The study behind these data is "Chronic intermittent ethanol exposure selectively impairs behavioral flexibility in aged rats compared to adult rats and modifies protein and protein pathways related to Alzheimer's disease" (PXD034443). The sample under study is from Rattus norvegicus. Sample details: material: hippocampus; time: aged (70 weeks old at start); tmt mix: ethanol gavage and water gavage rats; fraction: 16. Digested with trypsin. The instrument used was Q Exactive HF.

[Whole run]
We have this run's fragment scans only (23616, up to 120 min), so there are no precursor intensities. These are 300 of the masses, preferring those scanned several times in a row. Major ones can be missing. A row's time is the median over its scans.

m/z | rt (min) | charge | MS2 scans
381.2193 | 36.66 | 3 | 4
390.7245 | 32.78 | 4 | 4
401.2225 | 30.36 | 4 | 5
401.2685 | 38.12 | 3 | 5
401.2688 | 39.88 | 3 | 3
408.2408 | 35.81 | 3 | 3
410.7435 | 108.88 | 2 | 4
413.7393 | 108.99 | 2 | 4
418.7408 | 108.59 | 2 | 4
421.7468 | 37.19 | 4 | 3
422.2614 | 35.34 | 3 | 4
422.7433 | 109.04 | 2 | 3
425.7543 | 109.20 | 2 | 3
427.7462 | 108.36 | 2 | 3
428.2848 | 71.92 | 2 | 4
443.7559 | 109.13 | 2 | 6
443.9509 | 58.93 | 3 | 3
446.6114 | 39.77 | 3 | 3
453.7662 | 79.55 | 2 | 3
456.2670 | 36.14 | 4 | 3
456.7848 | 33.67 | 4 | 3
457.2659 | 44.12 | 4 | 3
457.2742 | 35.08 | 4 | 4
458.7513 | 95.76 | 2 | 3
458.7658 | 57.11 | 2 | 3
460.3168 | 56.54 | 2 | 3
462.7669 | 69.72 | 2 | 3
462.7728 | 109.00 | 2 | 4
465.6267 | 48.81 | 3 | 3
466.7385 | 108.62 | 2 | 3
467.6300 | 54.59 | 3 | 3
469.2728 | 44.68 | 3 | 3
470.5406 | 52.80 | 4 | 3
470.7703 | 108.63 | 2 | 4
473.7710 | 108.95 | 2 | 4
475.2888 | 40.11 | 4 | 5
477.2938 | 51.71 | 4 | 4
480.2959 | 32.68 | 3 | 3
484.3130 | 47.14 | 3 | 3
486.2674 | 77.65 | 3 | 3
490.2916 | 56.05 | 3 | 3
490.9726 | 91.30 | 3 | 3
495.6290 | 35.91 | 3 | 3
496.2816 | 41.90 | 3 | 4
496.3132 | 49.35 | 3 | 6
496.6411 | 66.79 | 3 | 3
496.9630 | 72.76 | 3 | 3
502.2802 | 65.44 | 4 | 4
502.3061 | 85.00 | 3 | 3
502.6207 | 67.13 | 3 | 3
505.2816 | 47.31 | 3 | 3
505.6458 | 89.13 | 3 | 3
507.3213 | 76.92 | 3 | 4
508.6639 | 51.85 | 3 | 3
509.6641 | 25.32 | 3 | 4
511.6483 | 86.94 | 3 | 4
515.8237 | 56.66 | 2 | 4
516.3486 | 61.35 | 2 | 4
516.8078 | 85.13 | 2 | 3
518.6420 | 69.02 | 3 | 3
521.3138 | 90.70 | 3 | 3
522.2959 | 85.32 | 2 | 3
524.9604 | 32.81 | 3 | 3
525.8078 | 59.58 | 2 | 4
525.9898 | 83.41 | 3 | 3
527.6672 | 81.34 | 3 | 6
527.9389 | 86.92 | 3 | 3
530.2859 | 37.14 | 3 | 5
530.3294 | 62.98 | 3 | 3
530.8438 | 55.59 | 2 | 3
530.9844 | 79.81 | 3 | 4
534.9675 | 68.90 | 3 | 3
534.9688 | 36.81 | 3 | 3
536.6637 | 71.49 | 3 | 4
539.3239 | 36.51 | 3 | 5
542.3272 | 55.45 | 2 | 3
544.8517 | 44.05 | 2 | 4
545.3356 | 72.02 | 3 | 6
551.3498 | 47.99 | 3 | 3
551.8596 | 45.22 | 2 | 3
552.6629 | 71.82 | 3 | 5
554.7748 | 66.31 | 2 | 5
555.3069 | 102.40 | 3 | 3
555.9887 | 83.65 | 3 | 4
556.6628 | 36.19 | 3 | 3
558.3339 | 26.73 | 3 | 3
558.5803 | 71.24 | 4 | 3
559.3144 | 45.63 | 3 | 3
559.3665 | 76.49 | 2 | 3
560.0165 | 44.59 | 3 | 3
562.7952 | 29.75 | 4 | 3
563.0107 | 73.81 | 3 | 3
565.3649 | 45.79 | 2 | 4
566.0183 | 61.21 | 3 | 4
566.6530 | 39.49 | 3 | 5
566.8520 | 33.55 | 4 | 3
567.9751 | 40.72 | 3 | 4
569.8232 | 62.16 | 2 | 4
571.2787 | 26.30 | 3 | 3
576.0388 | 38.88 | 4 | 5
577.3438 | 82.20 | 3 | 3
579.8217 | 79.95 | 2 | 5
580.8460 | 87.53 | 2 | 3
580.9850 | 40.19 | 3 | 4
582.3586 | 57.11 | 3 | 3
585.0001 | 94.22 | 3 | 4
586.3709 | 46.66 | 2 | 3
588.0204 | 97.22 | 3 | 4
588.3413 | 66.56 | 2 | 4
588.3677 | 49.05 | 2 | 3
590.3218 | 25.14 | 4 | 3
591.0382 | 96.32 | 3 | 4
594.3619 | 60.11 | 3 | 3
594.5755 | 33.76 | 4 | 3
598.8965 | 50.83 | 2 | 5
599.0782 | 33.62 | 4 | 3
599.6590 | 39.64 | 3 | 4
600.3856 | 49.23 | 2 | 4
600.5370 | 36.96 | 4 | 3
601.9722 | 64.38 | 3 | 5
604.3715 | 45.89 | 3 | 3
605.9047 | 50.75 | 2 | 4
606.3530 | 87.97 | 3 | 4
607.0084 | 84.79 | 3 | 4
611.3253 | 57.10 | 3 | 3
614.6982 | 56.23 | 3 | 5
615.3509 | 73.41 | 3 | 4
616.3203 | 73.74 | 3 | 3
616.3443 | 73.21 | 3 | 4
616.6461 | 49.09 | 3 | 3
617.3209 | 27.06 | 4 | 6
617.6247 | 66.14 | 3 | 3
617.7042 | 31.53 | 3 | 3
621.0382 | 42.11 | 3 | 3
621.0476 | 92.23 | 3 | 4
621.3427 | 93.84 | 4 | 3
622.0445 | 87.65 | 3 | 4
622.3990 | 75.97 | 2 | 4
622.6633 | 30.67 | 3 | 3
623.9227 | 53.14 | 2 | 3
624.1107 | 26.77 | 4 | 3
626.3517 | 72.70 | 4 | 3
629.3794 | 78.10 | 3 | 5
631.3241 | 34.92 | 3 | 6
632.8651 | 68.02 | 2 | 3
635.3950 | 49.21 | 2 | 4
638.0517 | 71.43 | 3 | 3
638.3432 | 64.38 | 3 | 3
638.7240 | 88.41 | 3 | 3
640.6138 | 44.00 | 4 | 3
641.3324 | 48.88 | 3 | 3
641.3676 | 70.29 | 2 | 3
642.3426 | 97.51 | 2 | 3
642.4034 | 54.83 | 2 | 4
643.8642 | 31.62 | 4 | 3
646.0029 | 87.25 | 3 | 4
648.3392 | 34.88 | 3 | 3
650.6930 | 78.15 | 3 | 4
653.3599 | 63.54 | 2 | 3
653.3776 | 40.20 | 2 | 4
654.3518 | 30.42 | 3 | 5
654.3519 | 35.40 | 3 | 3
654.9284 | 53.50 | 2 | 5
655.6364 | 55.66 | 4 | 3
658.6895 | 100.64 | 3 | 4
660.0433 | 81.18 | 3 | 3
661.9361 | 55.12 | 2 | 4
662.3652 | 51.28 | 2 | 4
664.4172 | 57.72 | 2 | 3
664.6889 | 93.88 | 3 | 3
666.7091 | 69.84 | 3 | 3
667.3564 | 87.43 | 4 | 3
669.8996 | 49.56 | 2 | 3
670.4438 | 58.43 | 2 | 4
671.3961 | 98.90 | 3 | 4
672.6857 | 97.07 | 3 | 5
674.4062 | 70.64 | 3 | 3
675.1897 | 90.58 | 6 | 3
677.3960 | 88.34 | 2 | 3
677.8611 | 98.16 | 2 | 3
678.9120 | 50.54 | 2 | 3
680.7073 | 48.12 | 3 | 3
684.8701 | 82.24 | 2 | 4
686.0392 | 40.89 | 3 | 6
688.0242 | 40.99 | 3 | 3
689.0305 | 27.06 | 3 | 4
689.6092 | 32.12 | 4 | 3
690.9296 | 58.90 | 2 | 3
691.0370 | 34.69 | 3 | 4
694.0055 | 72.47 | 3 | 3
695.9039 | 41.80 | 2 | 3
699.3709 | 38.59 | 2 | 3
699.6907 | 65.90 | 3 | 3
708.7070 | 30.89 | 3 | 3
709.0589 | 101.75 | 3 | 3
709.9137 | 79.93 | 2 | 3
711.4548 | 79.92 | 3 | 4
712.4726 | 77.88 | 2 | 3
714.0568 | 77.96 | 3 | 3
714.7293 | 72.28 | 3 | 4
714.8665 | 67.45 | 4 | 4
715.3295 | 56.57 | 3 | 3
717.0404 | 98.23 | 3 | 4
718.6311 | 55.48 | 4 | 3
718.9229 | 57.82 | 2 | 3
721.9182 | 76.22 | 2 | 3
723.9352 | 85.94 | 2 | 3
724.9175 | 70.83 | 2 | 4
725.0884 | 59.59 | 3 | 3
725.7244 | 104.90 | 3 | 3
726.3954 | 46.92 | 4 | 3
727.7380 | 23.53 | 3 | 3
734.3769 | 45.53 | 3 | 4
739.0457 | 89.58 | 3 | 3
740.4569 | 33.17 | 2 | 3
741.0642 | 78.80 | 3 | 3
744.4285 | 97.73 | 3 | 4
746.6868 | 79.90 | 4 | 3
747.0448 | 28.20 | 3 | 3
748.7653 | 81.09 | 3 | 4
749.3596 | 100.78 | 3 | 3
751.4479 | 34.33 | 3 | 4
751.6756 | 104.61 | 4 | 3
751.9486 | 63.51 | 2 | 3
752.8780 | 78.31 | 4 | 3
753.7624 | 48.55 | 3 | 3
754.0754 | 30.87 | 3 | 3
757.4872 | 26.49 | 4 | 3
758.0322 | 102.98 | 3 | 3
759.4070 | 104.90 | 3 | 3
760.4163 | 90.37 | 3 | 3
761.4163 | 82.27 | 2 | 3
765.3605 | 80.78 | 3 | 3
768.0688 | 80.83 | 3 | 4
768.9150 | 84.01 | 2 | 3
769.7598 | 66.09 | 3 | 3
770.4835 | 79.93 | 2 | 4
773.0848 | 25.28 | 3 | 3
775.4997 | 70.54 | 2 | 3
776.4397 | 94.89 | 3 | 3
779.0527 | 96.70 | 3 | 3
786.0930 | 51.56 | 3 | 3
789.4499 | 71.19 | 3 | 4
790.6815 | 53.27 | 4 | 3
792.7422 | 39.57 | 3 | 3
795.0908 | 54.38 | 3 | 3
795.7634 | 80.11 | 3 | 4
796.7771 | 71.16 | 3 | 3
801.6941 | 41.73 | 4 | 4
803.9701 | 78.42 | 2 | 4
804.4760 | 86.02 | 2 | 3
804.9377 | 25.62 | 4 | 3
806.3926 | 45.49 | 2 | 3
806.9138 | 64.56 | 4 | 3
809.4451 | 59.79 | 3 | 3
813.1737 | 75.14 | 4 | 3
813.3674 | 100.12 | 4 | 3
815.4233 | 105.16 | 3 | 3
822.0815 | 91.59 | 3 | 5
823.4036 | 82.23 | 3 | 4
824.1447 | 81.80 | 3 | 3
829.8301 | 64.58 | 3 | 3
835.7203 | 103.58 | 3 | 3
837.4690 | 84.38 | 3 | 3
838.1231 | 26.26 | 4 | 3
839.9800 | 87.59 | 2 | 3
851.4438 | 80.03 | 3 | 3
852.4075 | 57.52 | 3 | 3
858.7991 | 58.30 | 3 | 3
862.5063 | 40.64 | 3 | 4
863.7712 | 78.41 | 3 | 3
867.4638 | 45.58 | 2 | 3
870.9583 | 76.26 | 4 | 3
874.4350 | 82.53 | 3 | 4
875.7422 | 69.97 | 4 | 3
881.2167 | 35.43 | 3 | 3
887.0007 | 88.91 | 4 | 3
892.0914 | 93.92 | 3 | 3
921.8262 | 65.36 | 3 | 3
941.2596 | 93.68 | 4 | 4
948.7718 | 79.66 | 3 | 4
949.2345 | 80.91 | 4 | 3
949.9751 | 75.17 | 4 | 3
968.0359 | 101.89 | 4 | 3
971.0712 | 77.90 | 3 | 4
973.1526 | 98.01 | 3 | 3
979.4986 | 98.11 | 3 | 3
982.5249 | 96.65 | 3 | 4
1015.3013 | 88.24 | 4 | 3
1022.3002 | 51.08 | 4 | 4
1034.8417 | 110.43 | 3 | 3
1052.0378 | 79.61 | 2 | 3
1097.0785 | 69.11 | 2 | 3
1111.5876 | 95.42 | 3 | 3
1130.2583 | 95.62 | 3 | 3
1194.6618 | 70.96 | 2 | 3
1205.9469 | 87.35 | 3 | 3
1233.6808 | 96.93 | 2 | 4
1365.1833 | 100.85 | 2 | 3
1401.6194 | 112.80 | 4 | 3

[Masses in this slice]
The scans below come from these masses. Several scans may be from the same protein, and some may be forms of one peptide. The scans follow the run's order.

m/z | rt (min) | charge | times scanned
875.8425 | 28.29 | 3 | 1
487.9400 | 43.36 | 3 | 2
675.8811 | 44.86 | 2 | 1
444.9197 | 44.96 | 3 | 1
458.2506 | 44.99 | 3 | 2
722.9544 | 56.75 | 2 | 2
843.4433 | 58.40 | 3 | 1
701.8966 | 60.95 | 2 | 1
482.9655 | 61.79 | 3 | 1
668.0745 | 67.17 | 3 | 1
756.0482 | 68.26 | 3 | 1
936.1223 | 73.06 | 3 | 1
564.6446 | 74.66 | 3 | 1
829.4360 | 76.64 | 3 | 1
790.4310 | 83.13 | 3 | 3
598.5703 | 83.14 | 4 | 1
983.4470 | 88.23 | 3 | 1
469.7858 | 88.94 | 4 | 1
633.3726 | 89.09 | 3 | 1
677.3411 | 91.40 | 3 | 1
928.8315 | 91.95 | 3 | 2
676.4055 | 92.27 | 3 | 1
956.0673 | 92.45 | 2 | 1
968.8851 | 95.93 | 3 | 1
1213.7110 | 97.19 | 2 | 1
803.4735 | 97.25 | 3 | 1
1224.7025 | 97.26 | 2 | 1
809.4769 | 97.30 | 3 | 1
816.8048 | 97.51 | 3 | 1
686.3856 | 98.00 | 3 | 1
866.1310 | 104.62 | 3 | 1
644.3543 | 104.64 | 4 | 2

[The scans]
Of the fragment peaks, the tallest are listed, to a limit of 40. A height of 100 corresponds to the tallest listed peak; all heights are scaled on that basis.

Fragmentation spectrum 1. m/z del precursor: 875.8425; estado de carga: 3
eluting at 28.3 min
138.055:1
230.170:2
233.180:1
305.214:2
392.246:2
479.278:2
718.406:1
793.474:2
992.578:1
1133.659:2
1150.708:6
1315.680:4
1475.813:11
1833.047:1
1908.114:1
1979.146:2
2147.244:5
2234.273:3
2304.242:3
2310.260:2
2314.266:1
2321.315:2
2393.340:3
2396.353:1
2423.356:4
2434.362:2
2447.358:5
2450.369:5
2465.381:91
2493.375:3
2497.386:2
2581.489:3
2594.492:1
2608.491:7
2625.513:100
Peptide: (+304.21)-SSPAAK(+304.21)PGSTPSRPSSAK(+304.21) 0.90
Source protein: Microtubule-associated protein RP/EB family member 2 (Mapre2, Q3B8Q0)
Peak identities:
305.214,tag ion
392.246,b1+
479.278,b2+
718.406,b5+
793.474,y5+
1133.659,y8+
1150.708,b6+
1475.813,y12+
1833.047,b13+
1908.114,y13+
1979.146,y14+
2147.244,y16+
2234.273,y17+
2625.513,parent+

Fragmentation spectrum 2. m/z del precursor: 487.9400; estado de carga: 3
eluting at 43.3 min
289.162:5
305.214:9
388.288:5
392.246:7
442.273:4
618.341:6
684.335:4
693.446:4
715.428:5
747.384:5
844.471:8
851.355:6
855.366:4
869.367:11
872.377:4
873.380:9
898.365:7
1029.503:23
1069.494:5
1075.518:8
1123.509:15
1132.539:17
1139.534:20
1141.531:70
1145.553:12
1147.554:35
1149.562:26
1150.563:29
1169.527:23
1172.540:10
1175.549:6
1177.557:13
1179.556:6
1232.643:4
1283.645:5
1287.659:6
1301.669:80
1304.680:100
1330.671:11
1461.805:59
Peptide: (+304.21)-SPEELEK(+304.21) and a sodium ion in place of a proton (+21.982 Da), position not fixed by the fragments 0.30; else (+304.21)-SPEEIEK(+304.21) plus a sodium ion in place of a proton (+21.982 Da), site not determined 0.05
Source protein: Glucose-6-phosphate isomerase (Gpi, Q6P6V0) (or a close relative), if the peptide is right
Peak identities (best match):
305.214,tag ion
392.246,b1+
618.341,b3+
715.428,y3+
747.384,b4+
844.471,y4+
1461.805,parent+

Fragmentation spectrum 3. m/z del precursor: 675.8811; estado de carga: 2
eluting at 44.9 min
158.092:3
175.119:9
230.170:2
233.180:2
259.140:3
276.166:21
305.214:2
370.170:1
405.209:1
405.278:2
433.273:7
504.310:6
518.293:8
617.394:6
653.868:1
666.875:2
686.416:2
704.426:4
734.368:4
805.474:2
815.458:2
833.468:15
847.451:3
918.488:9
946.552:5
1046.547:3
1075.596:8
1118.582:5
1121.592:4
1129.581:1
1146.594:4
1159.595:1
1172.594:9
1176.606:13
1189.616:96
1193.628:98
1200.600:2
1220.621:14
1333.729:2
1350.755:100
Peptide: (+304.21)-QALSEIETR 0.99
Source protein: Syntaxin-1A (Stx1a, P32851)
Peak identities:
158.092,y1-NH3+
175.119,y1+
259.140,y2-NH3+
276.166,y2+
305.214,tag ion
405.209,y3+
405.278,a1+
433.273,b1+
504.310,b2+
518.293,y4+
617.394,b3+
666.875,parent-H2O++
686.416,b4-H2O+
704.426,b4+
734.368,y6+
805.474,a5+
815.458,b5-H2O+
833.468,b5+
847.451,y7+
918.488,y8+
946.552,b6+
1075.596,b7+
1350.755,parent+

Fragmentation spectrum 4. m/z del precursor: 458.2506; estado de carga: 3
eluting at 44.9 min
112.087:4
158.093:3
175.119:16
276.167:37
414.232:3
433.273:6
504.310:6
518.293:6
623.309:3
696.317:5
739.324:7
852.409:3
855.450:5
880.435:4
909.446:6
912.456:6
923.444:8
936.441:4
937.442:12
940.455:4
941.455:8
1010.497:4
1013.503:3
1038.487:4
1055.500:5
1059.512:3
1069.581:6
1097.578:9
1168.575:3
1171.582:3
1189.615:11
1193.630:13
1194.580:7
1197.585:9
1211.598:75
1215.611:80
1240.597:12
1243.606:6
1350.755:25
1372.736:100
Compared with scan 3, the neutral mass is about 21.98 Da heavier. Recurring here: scan 3's b1+, b2+, y1+, y2+ and y4+. Moved by the same mass: scan 3's b5+ to 855.450, b7+ to 1097.578.
Peptide: (+304.21)-QALSEIETR and a sodium ion in place of a proton (+21.982 Da), position not fixed by the fragments 0.90
Source protein: Syntaxin-1A (Stx1a, P32851)
Peak identities:
112.087,R-NH3 immonium
158.093,y1-NH3+
175.119,y1+
276.167,y2+
433.273,b1+
504.310,b2+
518.293,y4+
739.324,y6-NH3+
852.409,y7-NH3+
855.450,b5+
923.444,y8-NH3+
1069.581,a7+
1097.578,b7+
1372.736,parent+

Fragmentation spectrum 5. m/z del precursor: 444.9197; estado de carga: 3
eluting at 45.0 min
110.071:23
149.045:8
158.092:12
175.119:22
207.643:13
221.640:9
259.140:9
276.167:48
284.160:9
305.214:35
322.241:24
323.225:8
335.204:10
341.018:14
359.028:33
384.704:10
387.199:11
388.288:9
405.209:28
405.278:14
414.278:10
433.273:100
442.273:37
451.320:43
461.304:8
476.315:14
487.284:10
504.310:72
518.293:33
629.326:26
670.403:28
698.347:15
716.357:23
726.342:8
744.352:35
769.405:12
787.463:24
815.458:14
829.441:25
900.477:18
Compared with scan 3, the neutral mass is about 18.01 Da lighter. The peaks in common include scan 3's b1+, b2+, y1+, y2+, y3+ and y4+. Shifted by that mass: that scan's b5+ to 815.458, y6+ to 716.357, y7+ to 829.441, y8+ to 900.477.
Peptide: (+304.21)-QALSE(-18.01)IETR 0.55; else (+304.21)-QALS(-18.01)EIETR 0.35
Source protein: Syntaxin-1A (Stx1a, P32851)
Peak identities (best match):
158.092,y1-NH3+
175.119,y1+
259.140,y2-NH3+
276.167,y2+
305.214,tag ion
387.199,y3-H2O+
405.209,y3+
405.278,a1+
433.273,b1+
476.315,a2+
487.284,b2-NH3+
504.310,b2+
518.293,y4+
629.326,y5+
698.347,y6-H2O+
716.357,y6+
787.463,a5+
815.458,b5+
829.441,y7+
900.477,y8+

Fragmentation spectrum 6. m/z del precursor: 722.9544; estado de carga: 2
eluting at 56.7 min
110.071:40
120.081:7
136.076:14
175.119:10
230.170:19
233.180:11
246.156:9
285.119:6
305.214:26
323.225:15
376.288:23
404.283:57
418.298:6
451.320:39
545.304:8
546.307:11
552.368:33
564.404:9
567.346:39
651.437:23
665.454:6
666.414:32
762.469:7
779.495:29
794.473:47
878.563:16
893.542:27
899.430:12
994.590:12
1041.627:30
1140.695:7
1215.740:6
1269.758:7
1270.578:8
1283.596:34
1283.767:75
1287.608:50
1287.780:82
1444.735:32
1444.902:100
Peptide: (+304.21)-VYVQVTK(+304.21) 0.99
Source protein: Vacuolar protein sorting 13 homolog D (Vps13d, A0A8I6GHP9)
Peak identities:
136.076,Y immonium
305.214,tag ion
376.288,a1+
404.283,b1+
451.320,y1+
552.368,y2+
567.346,b2+
651.437,y3+
666.414,b3+
762.469,y4-NH3+
779.495,y4+
794.473,b4+
878.563,y5+
893.542,b5+
994.590,b6+
1041.627,y6+
1444.902,parent+

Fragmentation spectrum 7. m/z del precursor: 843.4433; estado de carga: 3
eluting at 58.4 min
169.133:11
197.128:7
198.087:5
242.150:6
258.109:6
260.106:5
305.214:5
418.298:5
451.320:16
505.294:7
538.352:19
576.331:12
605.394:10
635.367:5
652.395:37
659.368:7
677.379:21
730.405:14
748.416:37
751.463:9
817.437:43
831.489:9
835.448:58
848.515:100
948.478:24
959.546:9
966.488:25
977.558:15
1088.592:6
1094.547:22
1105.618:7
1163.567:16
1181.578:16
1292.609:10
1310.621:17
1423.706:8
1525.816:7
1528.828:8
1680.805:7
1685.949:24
Peptide: (+304.21)-AEATASMQSELQEPVNSK(+304.21) 0.99
Source protein: Vacuolar protein sorting 13 homolog D (Vps13d, A0A8I6GHP9)
Peak identities:
169.133,PV-CO internal
197.128,PV internal
242.150,LQ internal
258.109,QE internal
260.106,MQ internal
305.214,tag ion
451.320,y1+
505.294,b2+
538.352,y2+
576.331,b3+
635.367,y3-NH3+
652.395,y3+
659.368,b4-H2O+
677.379,b4+
730.405,b5-H2O+
748.416,b5+
751.463,y4+
817.437,b6-H2O+
831.489,y5-NH3+
835.448,b6+
848.515,y5+
948.478,b7-H2O+
959.546,y6-H2O+
966.488,b7+
977.558,y6+
1088.592,y7-NH3+
1094.547,b8+
1105.618,y7+
1163.567,b9-H2O+
1181.578,b9+
1292.609,b10-H2O+
1310.621,b10+
1423.706,b11+
1680.805,b13+

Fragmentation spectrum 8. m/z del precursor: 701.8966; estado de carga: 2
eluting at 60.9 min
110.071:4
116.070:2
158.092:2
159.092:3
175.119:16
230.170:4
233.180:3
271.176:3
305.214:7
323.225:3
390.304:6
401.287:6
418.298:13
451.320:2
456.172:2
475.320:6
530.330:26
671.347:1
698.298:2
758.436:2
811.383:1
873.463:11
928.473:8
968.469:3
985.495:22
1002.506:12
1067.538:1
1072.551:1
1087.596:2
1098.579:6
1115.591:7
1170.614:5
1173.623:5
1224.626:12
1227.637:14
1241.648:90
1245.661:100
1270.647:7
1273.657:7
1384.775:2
Peptide: (+304.21)-LGPEGDELIR 0.99
Source protein: Amino acid transporter (Slc1a4, A6JQ21)
Peak identities:
158.092,y1-NH3+
175.119,y1+
271.176,y2-NH3+
305.214,tag ion
390.304,a1+
401.287,y3+
418.298,b1+
475.320,b2+
530.330,y4+
758.436,b5+
873.463,b6+
928.473,y8+
968.469,y9-NH3+
985.495,y9+
1002.506,b7+
1087.596,a8+
1115.591,b8+

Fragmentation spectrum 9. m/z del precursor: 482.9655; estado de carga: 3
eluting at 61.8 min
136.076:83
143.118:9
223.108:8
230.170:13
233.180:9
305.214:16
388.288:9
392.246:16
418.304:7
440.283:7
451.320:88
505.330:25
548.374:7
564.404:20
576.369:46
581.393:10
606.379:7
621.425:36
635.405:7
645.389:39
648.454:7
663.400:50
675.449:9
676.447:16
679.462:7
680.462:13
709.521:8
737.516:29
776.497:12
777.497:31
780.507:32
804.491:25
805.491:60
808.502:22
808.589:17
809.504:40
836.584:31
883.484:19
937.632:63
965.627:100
Peptide: (+304.21)-SLASYGLK(+304.21) 0.99
Source protein: DNA damage inducible 1 homolog 2 (Ddi2, A0A8I5Y0Y2)
Peak identities:
136.076,Y immonium
305.214,tag ion
392.246,b1+
451.320,y1+
505.330,b2+
548.374,a3+
564.404,y2+
576.369,b3+
621.425,y3+
635.405,a4+
645.389,b4-H2O+
663.400,b4+
883.484,b6+

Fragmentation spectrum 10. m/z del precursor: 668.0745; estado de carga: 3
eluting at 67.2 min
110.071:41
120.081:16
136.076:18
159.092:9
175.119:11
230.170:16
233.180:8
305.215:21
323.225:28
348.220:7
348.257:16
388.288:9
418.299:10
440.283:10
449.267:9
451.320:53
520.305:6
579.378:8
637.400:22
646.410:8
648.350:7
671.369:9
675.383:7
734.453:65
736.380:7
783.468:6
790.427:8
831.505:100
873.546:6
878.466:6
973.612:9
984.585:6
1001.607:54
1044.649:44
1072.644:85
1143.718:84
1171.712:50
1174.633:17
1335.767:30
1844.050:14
Peptide: (+304.21)-RLEGLQAVPPWK(+304.21) 0.99
Source protein: Interleukin-1 receptor-associated kinase 1 (Irak1, A0A0G2JYX9)
Peak identities:
159.092,W immonium
305.215,tag ion
451.320,y1+
637.400,y2+
734.453,y3+
831.505,y4+
873.546,b5+
973.612,a6+
984.585,b6-NH3+
1001.607,b6+
1044.649,a7+
1072.644,b7+
1143.718,a8+
1171.712,b8+

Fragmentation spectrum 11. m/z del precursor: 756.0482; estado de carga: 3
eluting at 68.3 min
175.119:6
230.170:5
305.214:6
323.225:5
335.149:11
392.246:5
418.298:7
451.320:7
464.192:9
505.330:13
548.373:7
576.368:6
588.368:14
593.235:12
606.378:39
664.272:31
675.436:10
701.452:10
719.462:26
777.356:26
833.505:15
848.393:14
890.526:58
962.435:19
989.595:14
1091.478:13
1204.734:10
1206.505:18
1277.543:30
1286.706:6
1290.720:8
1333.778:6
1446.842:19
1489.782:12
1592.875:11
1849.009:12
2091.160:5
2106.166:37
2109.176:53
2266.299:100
Peptide: (+304.21)-SLTINGVADENALAEEC(+57.02)R 0.99
Source protein: DnaJ homolog subfamily B member 6 (Dnajb6, Q6AYU3)
Peak identities:
175.119,y1+
305.214,tag ion
335.149,y2+
392.246,b1+
464.192,y3+
505.330,b2+
588.368,b3-H2O+
593.235,y4+
606.378,b3+
664.272,y5+
701.452,b4-H2O+
719.462,b4+
777.356,y6+
833.505,b5+
848.393,y7+
890.526,b6+
962.435,y8+
989.595,b7+
1091.478,y9+
1206.505,y10+
1277.543,y11+
1489.782,b12+

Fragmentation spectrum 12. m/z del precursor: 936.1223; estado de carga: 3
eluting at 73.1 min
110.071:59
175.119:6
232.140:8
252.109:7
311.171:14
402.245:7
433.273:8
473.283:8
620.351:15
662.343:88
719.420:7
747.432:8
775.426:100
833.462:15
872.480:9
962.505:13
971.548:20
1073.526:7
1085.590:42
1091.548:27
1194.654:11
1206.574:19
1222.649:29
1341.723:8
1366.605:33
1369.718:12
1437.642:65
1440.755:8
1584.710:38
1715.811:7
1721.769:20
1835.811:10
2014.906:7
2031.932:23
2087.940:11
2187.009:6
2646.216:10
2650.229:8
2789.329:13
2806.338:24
Peptide: (+304.21)-QNDIPVNHFAC(+57.02)DEENVFAAVGR 0.99
Source protein: WD repeat-containing protein 41 (Wdr41, B2RYI7)
Peak identities:
110.071,H immonium
175.119,y1+
232.140,y2+
252.109,NH internal
311.171,PVN internal
402.245,y4+
433.273,b1+
473.283,y5+
620.351,y6+
662.343,b3+
719.420,y7+
747.432,a4+
775.426,b4+
833.462,y8+
872.480,b5+
962.505,y9+
971.548,b6+
1085.590,b7+
1091.548,y10+
1194.654,a8+
1206.574,y11+
1222.649,b8+
1341.723,a9+
1366.605,y12+
1369.718,b9+
1437.642,y13+
1440.755,b10+
1584.710,y14+
1715.811,b12+
1721.769,y15+
1835.811,y16+
2014.906,y18-NH3+
2031.932,y18+
2087.940,b15+
2187.009,b16+
2806.338,parent+

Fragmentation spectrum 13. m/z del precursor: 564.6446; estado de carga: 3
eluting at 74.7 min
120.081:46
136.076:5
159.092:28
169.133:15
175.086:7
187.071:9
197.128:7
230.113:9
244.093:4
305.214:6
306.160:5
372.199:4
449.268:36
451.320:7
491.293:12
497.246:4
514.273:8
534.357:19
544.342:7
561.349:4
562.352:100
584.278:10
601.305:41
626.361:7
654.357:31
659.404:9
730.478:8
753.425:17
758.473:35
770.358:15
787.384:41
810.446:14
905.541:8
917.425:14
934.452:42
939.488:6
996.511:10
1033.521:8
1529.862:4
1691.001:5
Peptide: (+304.21)-GSIPVFWSQRPN 0.99
Source protein: Phosphatidylinositol-3-phosphatase SAC1 (Sacm1l, Q9ES21)
Peak identities:
120.081,F immonium
159.092,W immonium
169.133,PV-CO internal
197.128,PV internal
230.113,y2+
305.214,tag ion
372.199,SQR internal
449.268,b2+
497.246,y4-NH3+
514.273,y4+
534.357,a3+
544.342,b3-H2O+
562.352,b3+
584.278,y5-NH3+
601.305,y5+
659.404,b4+
730.478,a5+
758.473,b5+
770.358,y6-NH3+
787.384,y6+
905.541,b6+
917.425,y7-NH3+
934.452,y7+
1033.521,y8+

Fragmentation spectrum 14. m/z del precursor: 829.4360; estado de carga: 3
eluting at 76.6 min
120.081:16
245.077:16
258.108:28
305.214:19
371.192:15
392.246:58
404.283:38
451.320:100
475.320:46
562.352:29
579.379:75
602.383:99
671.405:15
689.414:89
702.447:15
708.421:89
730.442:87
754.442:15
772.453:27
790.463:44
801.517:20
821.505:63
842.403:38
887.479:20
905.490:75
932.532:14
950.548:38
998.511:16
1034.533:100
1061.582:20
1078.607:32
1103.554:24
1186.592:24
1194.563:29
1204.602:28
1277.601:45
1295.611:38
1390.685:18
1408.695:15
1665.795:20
Peptide: (+304.21)-SPLSTDEC(+57.02)TIQELEQK(+304.21) 0.99
Source protein: Leucine zipper putative tumor suppressor 1 (Lzts1, Q8CFC9)
Peak identities:
245.077,DE internal
258.108,QE internal
305.214,tag ion
371.192,IQE internal
392.246,b1+
451.320,y1+
562.352,y2-NH3+
579.379,y2+
602.383,b3+
671.405,b4-H2O+
689.414,b4+
708.421,y3+
772.453,b5-H2O+
790.463,b5+
821.505,y4+
887.479,b6-H2O+
905.490,b6+
932.532,y5-H2O+
950.548,y5+
1034.533,b7+
1061.582,y6-NH3+
1078.607,y6+
1194.563,b8+
1277.601,b9-H2O+
1295.611,b9+
1390.685,b10-H2O+
1408.695,b10+
1665.795,b12+

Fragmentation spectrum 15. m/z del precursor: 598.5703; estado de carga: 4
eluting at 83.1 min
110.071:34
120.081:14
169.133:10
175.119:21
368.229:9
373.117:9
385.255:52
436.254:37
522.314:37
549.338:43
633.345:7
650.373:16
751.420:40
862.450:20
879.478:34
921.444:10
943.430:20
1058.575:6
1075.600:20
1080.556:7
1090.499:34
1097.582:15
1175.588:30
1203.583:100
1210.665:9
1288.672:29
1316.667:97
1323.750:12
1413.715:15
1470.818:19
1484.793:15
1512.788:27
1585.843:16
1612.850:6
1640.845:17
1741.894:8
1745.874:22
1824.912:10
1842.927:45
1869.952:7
Peptide: (+304.21)-MIPC(+57.02)DFLIPVQTQHPIR and a sodium ion in place of a proton (+21.982 Da), position not fixed by the fragments 0.90
Source protein: Glucose-6-phosphate isomerase (Gpi, Q6P6V0)
Peak identities:
110.071,H immonium
120.081,F immonium
175.119,y1+
368.229,y3-NH3+
385.255,y3+
436.254,b1+
522.314,y4+
549.338,b2+
633.345,y5-NH3+
650.373,y5+
751.420,y6+
862.450,y7-NH3+
879.478,y7+
943.430,b5+
1058.575,y9-NH3+
1075.600,y9+
1090.499,b6+
1175.588,a7+
1203.583,b7+
1288.672,a8+
1316.667,b8+
1413.715,b9+
1484.793,a10+
1512.788,b10+
1585.843,y13+
1612.850,a11+
1640.845,b11+
1741.894,b12+
1745.874,y14+
1824.912,y15-H2O+
1842.927,y15+
1869.952,b13+

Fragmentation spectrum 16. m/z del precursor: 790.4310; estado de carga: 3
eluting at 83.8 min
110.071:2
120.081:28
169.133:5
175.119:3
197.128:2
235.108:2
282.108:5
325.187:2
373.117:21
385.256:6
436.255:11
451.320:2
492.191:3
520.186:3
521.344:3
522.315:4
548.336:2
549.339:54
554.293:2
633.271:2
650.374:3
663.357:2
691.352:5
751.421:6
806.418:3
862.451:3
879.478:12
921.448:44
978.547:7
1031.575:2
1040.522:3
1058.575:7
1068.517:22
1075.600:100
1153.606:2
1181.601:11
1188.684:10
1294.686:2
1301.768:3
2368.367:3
Relative to scan 15, the neutral mass is about 21.98 Da lighter. Recurring here: scan 15's b2+, y1+, y3+, y4+, y5+, y6+, y7+ and y9+. Moved by the same mass: scan 15's b5+ to 921.448, b6+ to 1068.517, b7+ to 1181.601, b8+ to 1294.686.
Peptide: (+304.21)-MIPC(+57.02)DFLIPVQTQHPIR 0.99
Source protein: Glucose-6-phosphate isomerase (Gpi, Q6P6V0)
Peak identities:
110.071,H immonium
120.081,F immonium
169.133,PV-CO internal
175.119,y1+
197.128,PV internal
325.187,PVQ internal
373.117,PC(+57.02)D internal
385.256,y3+
436.255,b1+
520.186,PC(+57.02)DF internal
521.344,a2+
522.315,y4+
549.339,b2+
554.293,PVQTQ internal
633.271,PC(+57.02)DFL internal
650.374,y5+
691.352,PVQTQH internal
751.421,y6+
806.418,b4+
862.451,y14++
879.478,y7+
921.448,b5+
978.547,y8+
1040.522,a6+
1058.575,y9-NH3+
1068.517,b6+
1075.600,y9+
1153.606,a7+
1181.601,b7+
1188.684,y10+
1294.686,b8+
1301.768,y11+

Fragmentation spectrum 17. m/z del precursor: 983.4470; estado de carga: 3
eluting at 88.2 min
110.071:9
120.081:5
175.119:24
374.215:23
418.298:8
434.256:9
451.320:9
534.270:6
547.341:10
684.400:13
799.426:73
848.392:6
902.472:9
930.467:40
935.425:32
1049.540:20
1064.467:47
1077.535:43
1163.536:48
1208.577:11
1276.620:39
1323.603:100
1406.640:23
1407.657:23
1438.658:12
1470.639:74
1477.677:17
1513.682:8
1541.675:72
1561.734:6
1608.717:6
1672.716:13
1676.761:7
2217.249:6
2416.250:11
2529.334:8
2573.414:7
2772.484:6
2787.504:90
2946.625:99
Peptide: (+304.21)-ELHDMFMDM(+15.99)AMLVESQGEMIDR 0.95
Source protein: Syntaxin-1A (Stx1a, P32851)
Peak identities:
110.071,H immonium
120.081,F immonium
175.119,y1+
434.256,b1+
534.270,y4+
547.341,b2+
684.400,b3+
799.426,b4+
848.392,y7+
902.472,a5+
930.467,b5+
935.425,y8+
1049.540,a6+
1064.467,y9+
1077.535,b6+
1163.536,y10+
1208.577,b7+
1276.620,y11+
1323.603,b8+
1406.640,b9-CH4SO+
1407.657,y12+
1470.639,b9+
1477.677,b10-CH4SO+
1513.682,a10+
1541.675,b10+
1561.734,y14-CH4SO+
1608.717,y14-NH3+
1672.716,b11+
1676.761,y15-CH4SO+

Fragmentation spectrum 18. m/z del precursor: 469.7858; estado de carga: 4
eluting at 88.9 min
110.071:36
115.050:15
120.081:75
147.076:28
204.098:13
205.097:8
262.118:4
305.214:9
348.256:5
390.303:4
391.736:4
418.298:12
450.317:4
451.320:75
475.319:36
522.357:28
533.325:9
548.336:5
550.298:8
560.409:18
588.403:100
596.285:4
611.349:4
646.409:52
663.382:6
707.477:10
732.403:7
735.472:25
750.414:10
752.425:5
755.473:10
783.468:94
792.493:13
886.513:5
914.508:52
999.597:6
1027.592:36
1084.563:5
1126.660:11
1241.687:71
Peptide: (+304.21)-EVLHMLVDLAK(+304.21) 0.99
Source protein: Glucose-6-phosphate isomerase (Gpi, Q6P6V0)
Peak identities:
110.071,H immonium
305.214,tag ion
451.320,y1+
522.357,y2+
533.325,b2+
646.409,b3+
755.473,a4+
783.468,b4+
886.513,a5+
914.508,b5+
999.597,a6+
1027.592,b6+
1126.660,b7+
1241.687,b8+

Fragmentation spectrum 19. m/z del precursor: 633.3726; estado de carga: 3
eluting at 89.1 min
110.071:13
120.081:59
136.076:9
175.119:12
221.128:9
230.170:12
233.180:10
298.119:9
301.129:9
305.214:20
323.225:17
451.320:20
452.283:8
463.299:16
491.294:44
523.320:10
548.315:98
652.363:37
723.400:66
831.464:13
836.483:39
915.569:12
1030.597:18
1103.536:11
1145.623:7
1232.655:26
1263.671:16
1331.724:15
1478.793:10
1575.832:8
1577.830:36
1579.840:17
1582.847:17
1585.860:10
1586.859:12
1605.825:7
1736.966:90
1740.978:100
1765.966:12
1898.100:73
Peptide: unknown

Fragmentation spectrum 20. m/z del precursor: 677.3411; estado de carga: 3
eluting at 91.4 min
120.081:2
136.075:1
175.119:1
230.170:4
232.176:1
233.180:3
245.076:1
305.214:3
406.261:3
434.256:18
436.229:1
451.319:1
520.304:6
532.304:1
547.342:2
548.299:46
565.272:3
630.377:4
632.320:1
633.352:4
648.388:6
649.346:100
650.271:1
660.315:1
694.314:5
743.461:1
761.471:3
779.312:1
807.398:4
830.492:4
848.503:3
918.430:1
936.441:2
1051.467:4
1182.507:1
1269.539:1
Peptide: (+304.21)-ELTLSMDELEENFR 0.99
Source protein: Vacuolar protein sorting 13 homolog D (Vps13d, A0A8I6GHP9)
Peak identities:
120.081,F immonium
175.119,y1+
305.214,tag ion
406.261,a1+
434.256,b1+
436.229,y3+
547.342,b2+
565.272,y4+
630.377,b3-H2O+
648.388,b3+
694.314,y5+
743.461,b4-H2O+
761.471,b4+
807.398,y6+
830.492,b5-H2O+
848.503,b5+
918.430,y7-H2O+
936.441,y7+
1051.467,y8+
1182.507,y9+
1269.539,y10+

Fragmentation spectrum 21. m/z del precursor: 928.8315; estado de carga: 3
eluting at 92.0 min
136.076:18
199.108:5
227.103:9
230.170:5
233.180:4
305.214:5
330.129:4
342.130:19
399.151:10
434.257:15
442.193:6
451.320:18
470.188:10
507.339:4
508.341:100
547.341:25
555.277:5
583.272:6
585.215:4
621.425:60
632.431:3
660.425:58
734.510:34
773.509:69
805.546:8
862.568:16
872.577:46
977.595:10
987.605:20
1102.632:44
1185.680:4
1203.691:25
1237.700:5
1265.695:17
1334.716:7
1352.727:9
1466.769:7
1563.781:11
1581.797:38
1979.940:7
Peptide: (+304.21)-EIILVDDYSNDPEDGALLGK(+304.21) 0.99
Source protein: Polypeptide N-acetylgalactosaminyltransferase (Galnt2, D3ZFD2)
Peak identities:
136.076,Y immonium
199.108,PE-CO internal
227.103,PE internal
305.214,tag ion
330.129,VDD internal
342.130,DPE internal
399.151,PEDG internal
434.257,b1+
451.320,y1+
470.188,PEDGA internal
508.341,y2+
547.341,b2+
583.272,PEDGAL internal
621.425,y3+
632.431,a3+
660.425,b3+
734.510,y4+
773.509,b4+
805.546,y5+
862.568,y6+
872.577,b5+
977.595,y7+
987.605,b6+
1102.632,b7+
1185.680,y9-H2O+
1203.691,y9+
1237.700,a8+
1265.695,b8+
1334.716,b9-H2O+
1352.727,b9+
1466.769,b10+
1563.781,b11-H2O+
1581.797,b11+
1979.940,b15+

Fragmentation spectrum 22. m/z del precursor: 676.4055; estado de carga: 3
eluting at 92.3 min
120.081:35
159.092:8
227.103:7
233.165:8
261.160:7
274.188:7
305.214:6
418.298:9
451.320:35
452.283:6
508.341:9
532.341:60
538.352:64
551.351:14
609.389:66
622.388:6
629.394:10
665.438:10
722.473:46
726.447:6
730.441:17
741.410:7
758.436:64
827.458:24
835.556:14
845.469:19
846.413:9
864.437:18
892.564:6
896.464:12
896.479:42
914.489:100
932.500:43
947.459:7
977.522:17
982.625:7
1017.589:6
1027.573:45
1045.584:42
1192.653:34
Peptide: (+304.21)-LNPESSLFIIASK(+304.21) 0.99
Source protein: Glucose-6-phosphate isomerase (Gpi, Q6P6V0)
Peak identities:
120.081,F immonium
227.103,PE internal
233.165,LF-CO internal
261.160,LF internal
305.214,tag ion
418.298,b1+
451.320,y1+
532.341,b2+
538.352,y2+
609.389,y3+
629.394,b3+
722.473,y4+
730.441,a4+
741.410,b4-NH3+
758.436,b4+
827.458,b5-H2O+
835.556,y5+
845.469,b5+
914.489,b6-H2O+
932.500,b6+
982.625,y6+
1017.589,a7+
1027.573,b7-H2O+
1045.584,b7+
1192.653,b8+

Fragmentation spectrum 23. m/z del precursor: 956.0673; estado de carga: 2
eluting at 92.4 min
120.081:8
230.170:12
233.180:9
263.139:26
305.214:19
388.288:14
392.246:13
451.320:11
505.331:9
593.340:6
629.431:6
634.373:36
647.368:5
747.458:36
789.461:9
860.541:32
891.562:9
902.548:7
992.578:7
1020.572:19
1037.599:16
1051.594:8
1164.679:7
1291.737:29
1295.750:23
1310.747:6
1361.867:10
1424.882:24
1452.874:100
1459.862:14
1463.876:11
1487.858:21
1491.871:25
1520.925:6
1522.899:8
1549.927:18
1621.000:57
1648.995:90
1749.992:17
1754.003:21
Peptide: (+304.21)-SLEILC(+57.02)K(+304.21)PVPF 0.99
Source protein: Large ribosomal subunit protein uL15m (Mrpl15, A6JFJ5)
Peak identities:
120.081,F immonium
263.139,y2+
305.214,tag ion
392.246,b1+
505.331,b2+
593.340,C(+57.02)K(+304.21) internal
629.431,K(+304.21)PV internal
634.373,b3+
747.458,b4+
789.461,C(+57.02)K(+304.21)PV internal
860.541,b5+
891.562,y5+
992.578,a6+
1020.572,b6+
1051.594,y6+
1164.679,y7+
1424.882,a7+
1452.874,b7+
1549.927,b8+
1621.000,a9+
1648.995,b9+

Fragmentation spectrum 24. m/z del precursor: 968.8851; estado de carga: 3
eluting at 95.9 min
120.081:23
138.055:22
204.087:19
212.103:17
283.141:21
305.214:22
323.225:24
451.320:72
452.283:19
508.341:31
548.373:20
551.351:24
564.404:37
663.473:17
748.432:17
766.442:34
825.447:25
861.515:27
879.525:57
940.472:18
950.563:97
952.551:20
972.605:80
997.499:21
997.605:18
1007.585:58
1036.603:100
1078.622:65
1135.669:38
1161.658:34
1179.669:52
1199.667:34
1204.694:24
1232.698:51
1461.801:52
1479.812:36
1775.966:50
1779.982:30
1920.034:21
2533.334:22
Peptide: (+304.21)-FVAGSLAGATAQTIIYPM(+15.99)EVLK(+304.21) 0.99
Source protein: Mitochondrial adenyl nucleotide antiporter SLC25A23 (Slc25a23, M0R4V4)
Peak identities:
120.081,F immonium
305.214,tag ion
451.320,y1+
452.283,b1+
551.351,b2+
564.404,y2+
663.473,y3+
748.432,b5-H2O+
766.442,b5+
861.515,b6-H2O+
879.525,b6+
950.563,b7+
972.605,y6-CH4SO+
1007.585,b8+
1036.603,y6+
1078.622,b9+
1135.669,y7-CH4SO+
1161.658,b10-H2O+
1179.669,b10+
1199.667,y7+
1232.698,b11-H2O+
1461.801,b13-H2O+
1479.812,b13+

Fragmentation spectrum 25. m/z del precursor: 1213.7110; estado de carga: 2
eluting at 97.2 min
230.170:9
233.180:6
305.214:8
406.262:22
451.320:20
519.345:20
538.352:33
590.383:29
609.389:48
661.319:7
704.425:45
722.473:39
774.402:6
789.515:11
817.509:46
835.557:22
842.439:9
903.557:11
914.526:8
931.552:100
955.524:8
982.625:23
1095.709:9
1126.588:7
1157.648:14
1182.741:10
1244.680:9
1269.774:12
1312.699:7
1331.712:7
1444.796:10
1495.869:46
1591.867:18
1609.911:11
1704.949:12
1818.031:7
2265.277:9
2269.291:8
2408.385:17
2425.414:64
Relative to scan 22, the neutral mass is about 399.21 Da heavier. Shared peaks include scan 22's y1+, y2+, y3+, y4+, y5+ and y6+. Shifted by that mass: that scan's b1+ to 817.509 (b5+ here), b2+ to 931.552 (b6+ here), b4+ to 1157.648 (b8+ here), b5+ to 1244.680 (b9+ here), b6+ to 1331.712 (b10+ here).
Peptide: (+304.21)-TLANLNPESSLFIIASK(+304.21) 0.99
Source protein: Glucose-6-phosphate isomerase (Gpi, Q6P6V0)
Peak identities:
305.214,tag ion
406.262,b1+
451.320,y1+
519.345,b2+
538.352,y2+
590.383,b3+
609.389,y3+
661.319,PESSLF internal
704.425,b4+
722.473,y4+
789.515,a5+
817.509,b5+
835.557,y5+
903.557,a6+
914.526,b6-NH3+
931.552,b6+
982.625,y6+
1095.709,y7+
1157.648,b8+
1182.741,y8+
1244.680,b9+
1269.774,y9+
1331.712,b10+
1444.796,b11+
1495.869,y11+
1591.867,b12+
1609.911,y12+
1704.949,b13+
1818.031,b14+

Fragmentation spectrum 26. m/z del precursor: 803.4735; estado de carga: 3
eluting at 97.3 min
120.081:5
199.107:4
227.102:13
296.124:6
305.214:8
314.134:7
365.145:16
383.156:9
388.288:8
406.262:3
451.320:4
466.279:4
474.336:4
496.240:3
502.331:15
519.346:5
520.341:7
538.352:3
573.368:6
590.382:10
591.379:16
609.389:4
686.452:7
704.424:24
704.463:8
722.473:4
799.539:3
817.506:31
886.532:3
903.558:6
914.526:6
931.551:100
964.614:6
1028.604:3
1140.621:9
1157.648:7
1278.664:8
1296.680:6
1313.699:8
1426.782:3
Peptide: unidentified

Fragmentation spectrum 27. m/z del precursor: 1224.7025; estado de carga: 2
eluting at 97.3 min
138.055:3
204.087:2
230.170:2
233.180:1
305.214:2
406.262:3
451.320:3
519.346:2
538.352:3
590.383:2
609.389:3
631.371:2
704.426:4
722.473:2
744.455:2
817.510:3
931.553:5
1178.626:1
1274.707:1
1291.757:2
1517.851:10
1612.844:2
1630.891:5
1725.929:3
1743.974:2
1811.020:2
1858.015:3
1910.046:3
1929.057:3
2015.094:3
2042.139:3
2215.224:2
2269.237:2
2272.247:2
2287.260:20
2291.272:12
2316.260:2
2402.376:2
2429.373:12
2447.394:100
Relative to scan 25, this peptide measures about 21.98 Da heavier. Shared peaks include scan 25's b3+, b4+, b5+, b6+, y1+, y2+, y3+ and y4+. Shifted by that mass: that scan's y11+ to 1517.851.
Peptide: (+304.21)-TLANLNPESSLFIIASK(+304.21) + a sodium ion in place of a proton (+21.982 Da) (site open) 0.90
Source protein: Glucose-6-phosphate isomerase (Gpi, Q6P6V0)
Peak identities:
305.214,tag ion
406.262,b1+
451.320,y1+
519.346,b2+
538.352,y2+
590.383,b3+
609.389,y3+
704.426,b4+
722.473,y4+
817.510,b5+
931.553,b6+
1517.851,y11+

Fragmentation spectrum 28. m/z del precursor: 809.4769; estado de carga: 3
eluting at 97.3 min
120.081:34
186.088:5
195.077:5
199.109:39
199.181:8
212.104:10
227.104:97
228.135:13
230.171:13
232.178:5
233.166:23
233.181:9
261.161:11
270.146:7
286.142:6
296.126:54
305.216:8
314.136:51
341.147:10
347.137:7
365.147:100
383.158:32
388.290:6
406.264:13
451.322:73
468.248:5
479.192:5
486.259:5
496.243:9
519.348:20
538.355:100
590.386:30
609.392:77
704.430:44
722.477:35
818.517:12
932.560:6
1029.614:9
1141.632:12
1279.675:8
Same neutral mass as scan 25, in a different charge state and at about the same time. Recurring here: that scan's b1+, b2+, b3+, b4+, y1+, y2+, y3+ and y4+.
Peptide: (+304.21)-TLANLNPESSLFIIASK(+304.21) 0.99
Source protein: Glucose-6-phosphate isomerase (Gpi, Q6P6V0)
Peak identities:
120.081,F immonium
186.088,AN internal
199.109,PE-CO internal
212.104,NP internal
227.104,PE internal
228.135,NL internal
233.166,LF-CO internal
261.161,LF internal
296.126,PES-H2O internal
305.216,tag ion
314.136,PES internal
341.147,NPE internal
406.264,b1+
451.322,y1+
519.348,b2+
538.355,y2+
590.386,b3+
609.392,y3+
704.430,b4+
722.477,y4+

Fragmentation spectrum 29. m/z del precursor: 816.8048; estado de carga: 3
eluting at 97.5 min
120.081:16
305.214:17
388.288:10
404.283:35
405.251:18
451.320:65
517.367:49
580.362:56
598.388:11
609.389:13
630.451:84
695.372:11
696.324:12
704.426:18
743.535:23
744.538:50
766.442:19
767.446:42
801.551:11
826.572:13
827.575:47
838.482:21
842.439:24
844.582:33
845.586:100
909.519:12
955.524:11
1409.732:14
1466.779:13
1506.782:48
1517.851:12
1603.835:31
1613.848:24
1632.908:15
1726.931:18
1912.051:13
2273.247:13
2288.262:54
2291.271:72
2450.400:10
Peptide: (+304.21)-TLANLNPESSLFIIASK(+304.21) with a sodium ion in place of a proton (+21.982 Da) (unlocalised) 0.40
Source protein: Glucose-6-phosphate isomerase (Gpi, Q6P6V0), if the peptide is right
Peak identities:
120.081,F immonium
305.214,tag ion
451.320,y1+
609.389,y3+
704.426,b4+
1466.779,b11+
1517.851,y11+
1613.848,b12+
1726.931,b13+
1912.051,y15-H2O+

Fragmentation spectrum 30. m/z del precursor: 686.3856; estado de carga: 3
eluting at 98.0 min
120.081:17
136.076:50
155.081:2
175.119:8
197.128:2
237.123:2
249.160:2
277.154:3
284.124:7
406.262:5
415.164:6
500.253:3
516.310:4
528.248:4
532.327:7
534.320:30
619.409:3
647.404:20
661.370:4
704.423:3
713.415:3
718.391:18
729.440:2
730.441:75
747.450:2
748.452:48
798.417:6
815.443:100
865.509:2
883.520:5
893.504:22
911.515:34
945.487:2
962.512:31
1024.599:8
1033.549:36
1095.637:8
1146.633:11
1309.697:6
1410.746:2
Peptide: (+304.21)-TQITYLAFPGEMLLR 0.99
Source protein: Amino acid transporter (Slc1a4, A6JQ21)
Peak identities:
120.081,F immonium
136.076,Y immonium
155.081,PG internal
175.119,y1+
249.160,YL-CO internal
277.154,YL internal
284.124,PGE internal
406.262,b1+
415.164,PGEM internal
516.310,b2-H2O+
528.248,PGEML internal
532.327,y4+
534.320,b2+
619.409,a3+
647.404,b3+
661.370,y5+
718.391,y6+
730.441,b4-H2O+
748.452,b4+
798.417,y7-NH3+
815.443,y7+
883.520,a5+
893.504,b5-H2O+
911.515,b5+
945.487,y8-NH3+
962.512,y8+
1024.599,b6+
1033.549,y9+
1095.637,b7+
1146.633,y10+
1309.697,y11+
1410.746,y12+

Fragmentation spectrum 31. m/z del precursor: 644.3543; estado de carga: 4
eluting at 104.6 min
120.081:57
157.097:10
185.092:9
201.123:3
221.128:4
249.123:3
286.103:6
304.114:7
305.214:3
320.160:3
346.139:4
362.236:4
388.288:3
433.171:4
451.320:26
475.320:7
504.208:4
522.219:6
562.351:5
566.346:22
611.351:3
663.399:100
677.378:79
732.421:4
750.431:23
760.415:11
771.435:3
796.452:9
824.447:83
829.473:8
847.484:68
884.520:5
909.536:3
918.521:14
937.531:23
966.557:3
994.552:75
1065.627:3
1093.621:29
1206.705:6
Peptide: (+304.21)-GLSDFLGVISDTFAPSPDK(+304.21) 0.99
Source protein: BSD domain containing 1 (Bsdc1, A0A8I6AS17)
Peak identities:
120.081,F immonium
157.097,GV internal
185.092,PS internal
201.123,LS internal
221.128,TF-CO internal
249.123,TF internal
286.103,SDT-H2O internal
304.114,SDT internal
305.214,tag ion
320.160,TFA internal
362.236,b1+
451.320,y1+
475.320,b2+
562.351,b3+
566.346,y2+
663.399,y3+
677.378,b4+
732.421,y4-H2O+
750.431,y4+
796.452,a5+
824.447,b5+
829.473,y5-H2O+
847.484,y5+
909.536,a6+
918.521,y6+
937.531,b6+
966.557,a7+
994.552,b7+
1065.627,a8+
1093.621,b8+
1206.705,b9+

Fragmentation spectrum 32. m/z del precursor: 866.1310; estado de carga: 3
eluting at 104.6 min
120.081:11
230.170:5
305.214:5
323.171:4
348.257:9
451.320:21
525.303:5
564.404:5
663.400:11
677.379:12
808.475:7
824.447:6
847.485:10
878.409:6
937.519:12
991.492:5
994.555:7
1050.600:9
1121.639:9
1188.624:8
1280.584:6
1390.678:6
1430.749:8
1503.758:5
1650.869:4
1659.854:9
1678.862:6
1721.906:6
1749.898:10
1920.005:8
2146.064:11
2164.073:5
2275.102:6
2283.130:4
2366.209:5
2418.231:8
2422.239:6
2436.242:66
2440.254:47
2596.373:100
Against scan 31, this peptide measures about 21.98 Da heavier. Recurring here: that scan's b4+, b5+, b7+, y1+, y3+ and y5+.
Peptide: (+304.21)-GLSDFLGVISDTFAPSPDK(+304.21) and a sodium ion in place of a proton (+21.982 Da), position not fixed by the fragments 0.90
Source protein: BSD domain containing 1 (Bsdc1, A0A8I6AS17)
Peak identities:
120.081,F immonium
305.214,tag ion
451.320,y1+
663.400,y3+
677.379,b4+
824.447,b5+
847.485,y5+
994.555,b7+
1390.678,y10+
1430.749,b11+
1503.758,y11+
1650.869,a13+
1659.854,y13+
1678.862,b13+
1721.906,a14+
1749.898,b14+
1920.005,y15+
2146.064,b18+
2596.373,parent+

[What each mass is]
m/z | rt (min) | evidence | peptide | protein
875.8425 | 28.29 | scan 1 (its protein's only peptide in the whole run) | (+304.21)-SSPAAK(+304.21)PGSTPSRPSSAK(+304.21) | Mapre2 (rests on one peptide)
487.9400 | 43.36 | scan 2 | (+304.21)-SPEELEK(+304.21) and a sodium ion in place of a proton (+21.982 Da), position not fixed by the fragments (only a guess) | Gpi (or a close relative), if the peptide is right
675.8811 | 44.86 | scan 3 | (+304.21)-QALSEIETR | Stx1a
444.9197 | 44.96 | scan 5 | (+304.21)-QALSE(-18.01)IETR (site uncertain) | Stx1a
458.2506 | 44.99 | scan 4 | (+304.21)-QALSEIETR with a sodium ion in place of a proton (+21.982 Da) (unlocalised) | Stx1a
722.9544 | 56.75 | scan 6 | (+304.21)-VYVQVTK(+304.21) | Vps13d
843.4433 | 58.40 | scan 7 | (+304.21)-AEATASMQSELQEPVNSK(+304.21) | Vps13d
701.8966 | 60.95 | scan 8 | (+304.21)-LGPEGDELIR | Slc1a4
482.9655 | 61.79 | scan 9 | (+304.21)-SLASYGLK(+304.21) | Ddi2
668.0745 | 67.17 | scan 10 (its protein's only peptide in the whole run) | (+304.21)-RLEGLQAVPPWK(+304.21) | Irak1 (rests on one peptide)
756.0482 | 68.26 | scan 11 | (+304.21)-SLTINGVADENALAEEC(+57.02)R | Dnajb6
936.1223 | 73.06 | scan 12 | (+304.21)-QNDIPVNHFAC(+57.02)DEENVFAAVGR | Wdr41
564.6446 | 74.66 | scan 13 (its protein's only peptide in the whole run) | (+304.21)-GSIPVFWSQRPN | Sacm1l (rests on one peptide)
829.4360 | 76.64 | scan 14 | (+304.21)-SPLSTDEC(+57.02)TIQELEQK(+304.21) | Lzts1
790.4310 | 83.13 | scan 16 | (+304.21)-MIPC(+57.02)DFLIPVQTQHPIR | Gpi
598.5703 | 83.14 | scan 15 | (+304.21)-MIPC(+57.02)DFLIPVQTQHPIR with a sodium ion in place of a proton (+21.982 Da) (unlocalised) | Gpi
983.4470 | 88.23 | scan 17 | (+304.21)-ELHDMFMDM(+15.99)AMLVESQGEMIDR | Stx1a
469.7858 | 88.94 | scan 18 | (+304.21)-EVLHMLVDLAK(+304.21) | Gpi
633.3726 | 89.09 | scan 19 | unlabelled | -
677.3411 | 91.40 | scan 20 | (+304.21)-ELTLSMDELEENFR | Vps13d
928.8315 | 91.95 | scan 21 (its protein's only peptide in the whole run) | (+304.21)-EIILVDDYSNDPEDGALLGK(+304.21) | Galnt2 (rests on one peptide)
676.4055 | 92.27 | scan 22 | (+304.21)-LNPESSLFIIASK(+304.21) | Gpi
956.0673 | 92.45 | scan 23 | (+304.21)-SLEILC(+57.02)K(+304.21)PVPF | Mrpl15
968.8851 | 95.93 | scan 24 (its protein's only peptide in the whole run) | (+304.21)-FVAGSLAGATAQTIIYPM(+15.99)EVLK(+304.21) | Slc25a23 (rests on one peptide)
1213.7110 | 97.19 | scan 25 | (+304.21)-TLANLNPESSLFIIASK(+304.21) | Gpi
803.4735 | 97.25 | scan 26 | unlabelled | -
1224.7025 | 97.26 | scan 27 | (+304.21)-TLANLNPESSLFIIASK(+304.21) and a sodium ion in place of a proton (+21.982 Da), position not fixed by the fragments | Gpi
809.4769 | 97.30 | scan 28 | (+304.21)-TLANLNPESSLFIIASK(+304.21) | Gpi
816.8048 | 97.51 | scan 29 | (+304.21)-TLANLNPESSLFIIASK(+304.21) and a sodium ion in place of a proton (+21.982 Da), position not fixed by the fragments (only a guess) | Gpi, if the peptide is right
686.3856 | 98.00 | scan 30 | (+304.21)-TQITYLAFPGEMLLR | Slc1a4
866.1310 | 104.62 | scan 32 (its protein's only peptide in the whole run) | (+304.21)-GLSDFLGVISDTFAPSPDK(+304.21) with a sodium ion in place of a proton (+21.982 Da); the site is not settled | Bsdc1 (rests on one peptide)
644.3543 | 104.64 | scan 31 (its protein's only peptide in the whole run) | (+304.21)-GLSDFLGVISDTFAPSPDK(+304.21) | Bsdc1 (rests on one peptide)

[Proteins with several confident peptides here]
- Scans 3, 4, 5 and 17: 2 peptides of Syntaxin-1A (Stx1a, P32851). These scans cover residues 190-198 and 211-232 of its 288 residues.
- Scans 6, 7 and 20: 3 peptides of Vacuolar protein sorting 13 homolog D (Vps13d, A0A8I6GHP9). These scans cover residues 1304-1317, 1859-1876 and 4321-4327 of its 4390 residues.
- Scans 8 and 30: 2 peptides of Amino acid transporter (Slc1a4, A6JQ21). These scans cover residues 67-81 and 237-246 of its 529 residues.
- Scans 15, 16, 18, 22, 25, 27 and 28: 4 peptides of Glucose-6-phosphate isomerase (Gpi, Q6P6V0). These scans cover residues 63-73, 195-211 and 401-417 of its 558 residues. Scans 2 and 29 may belong here too.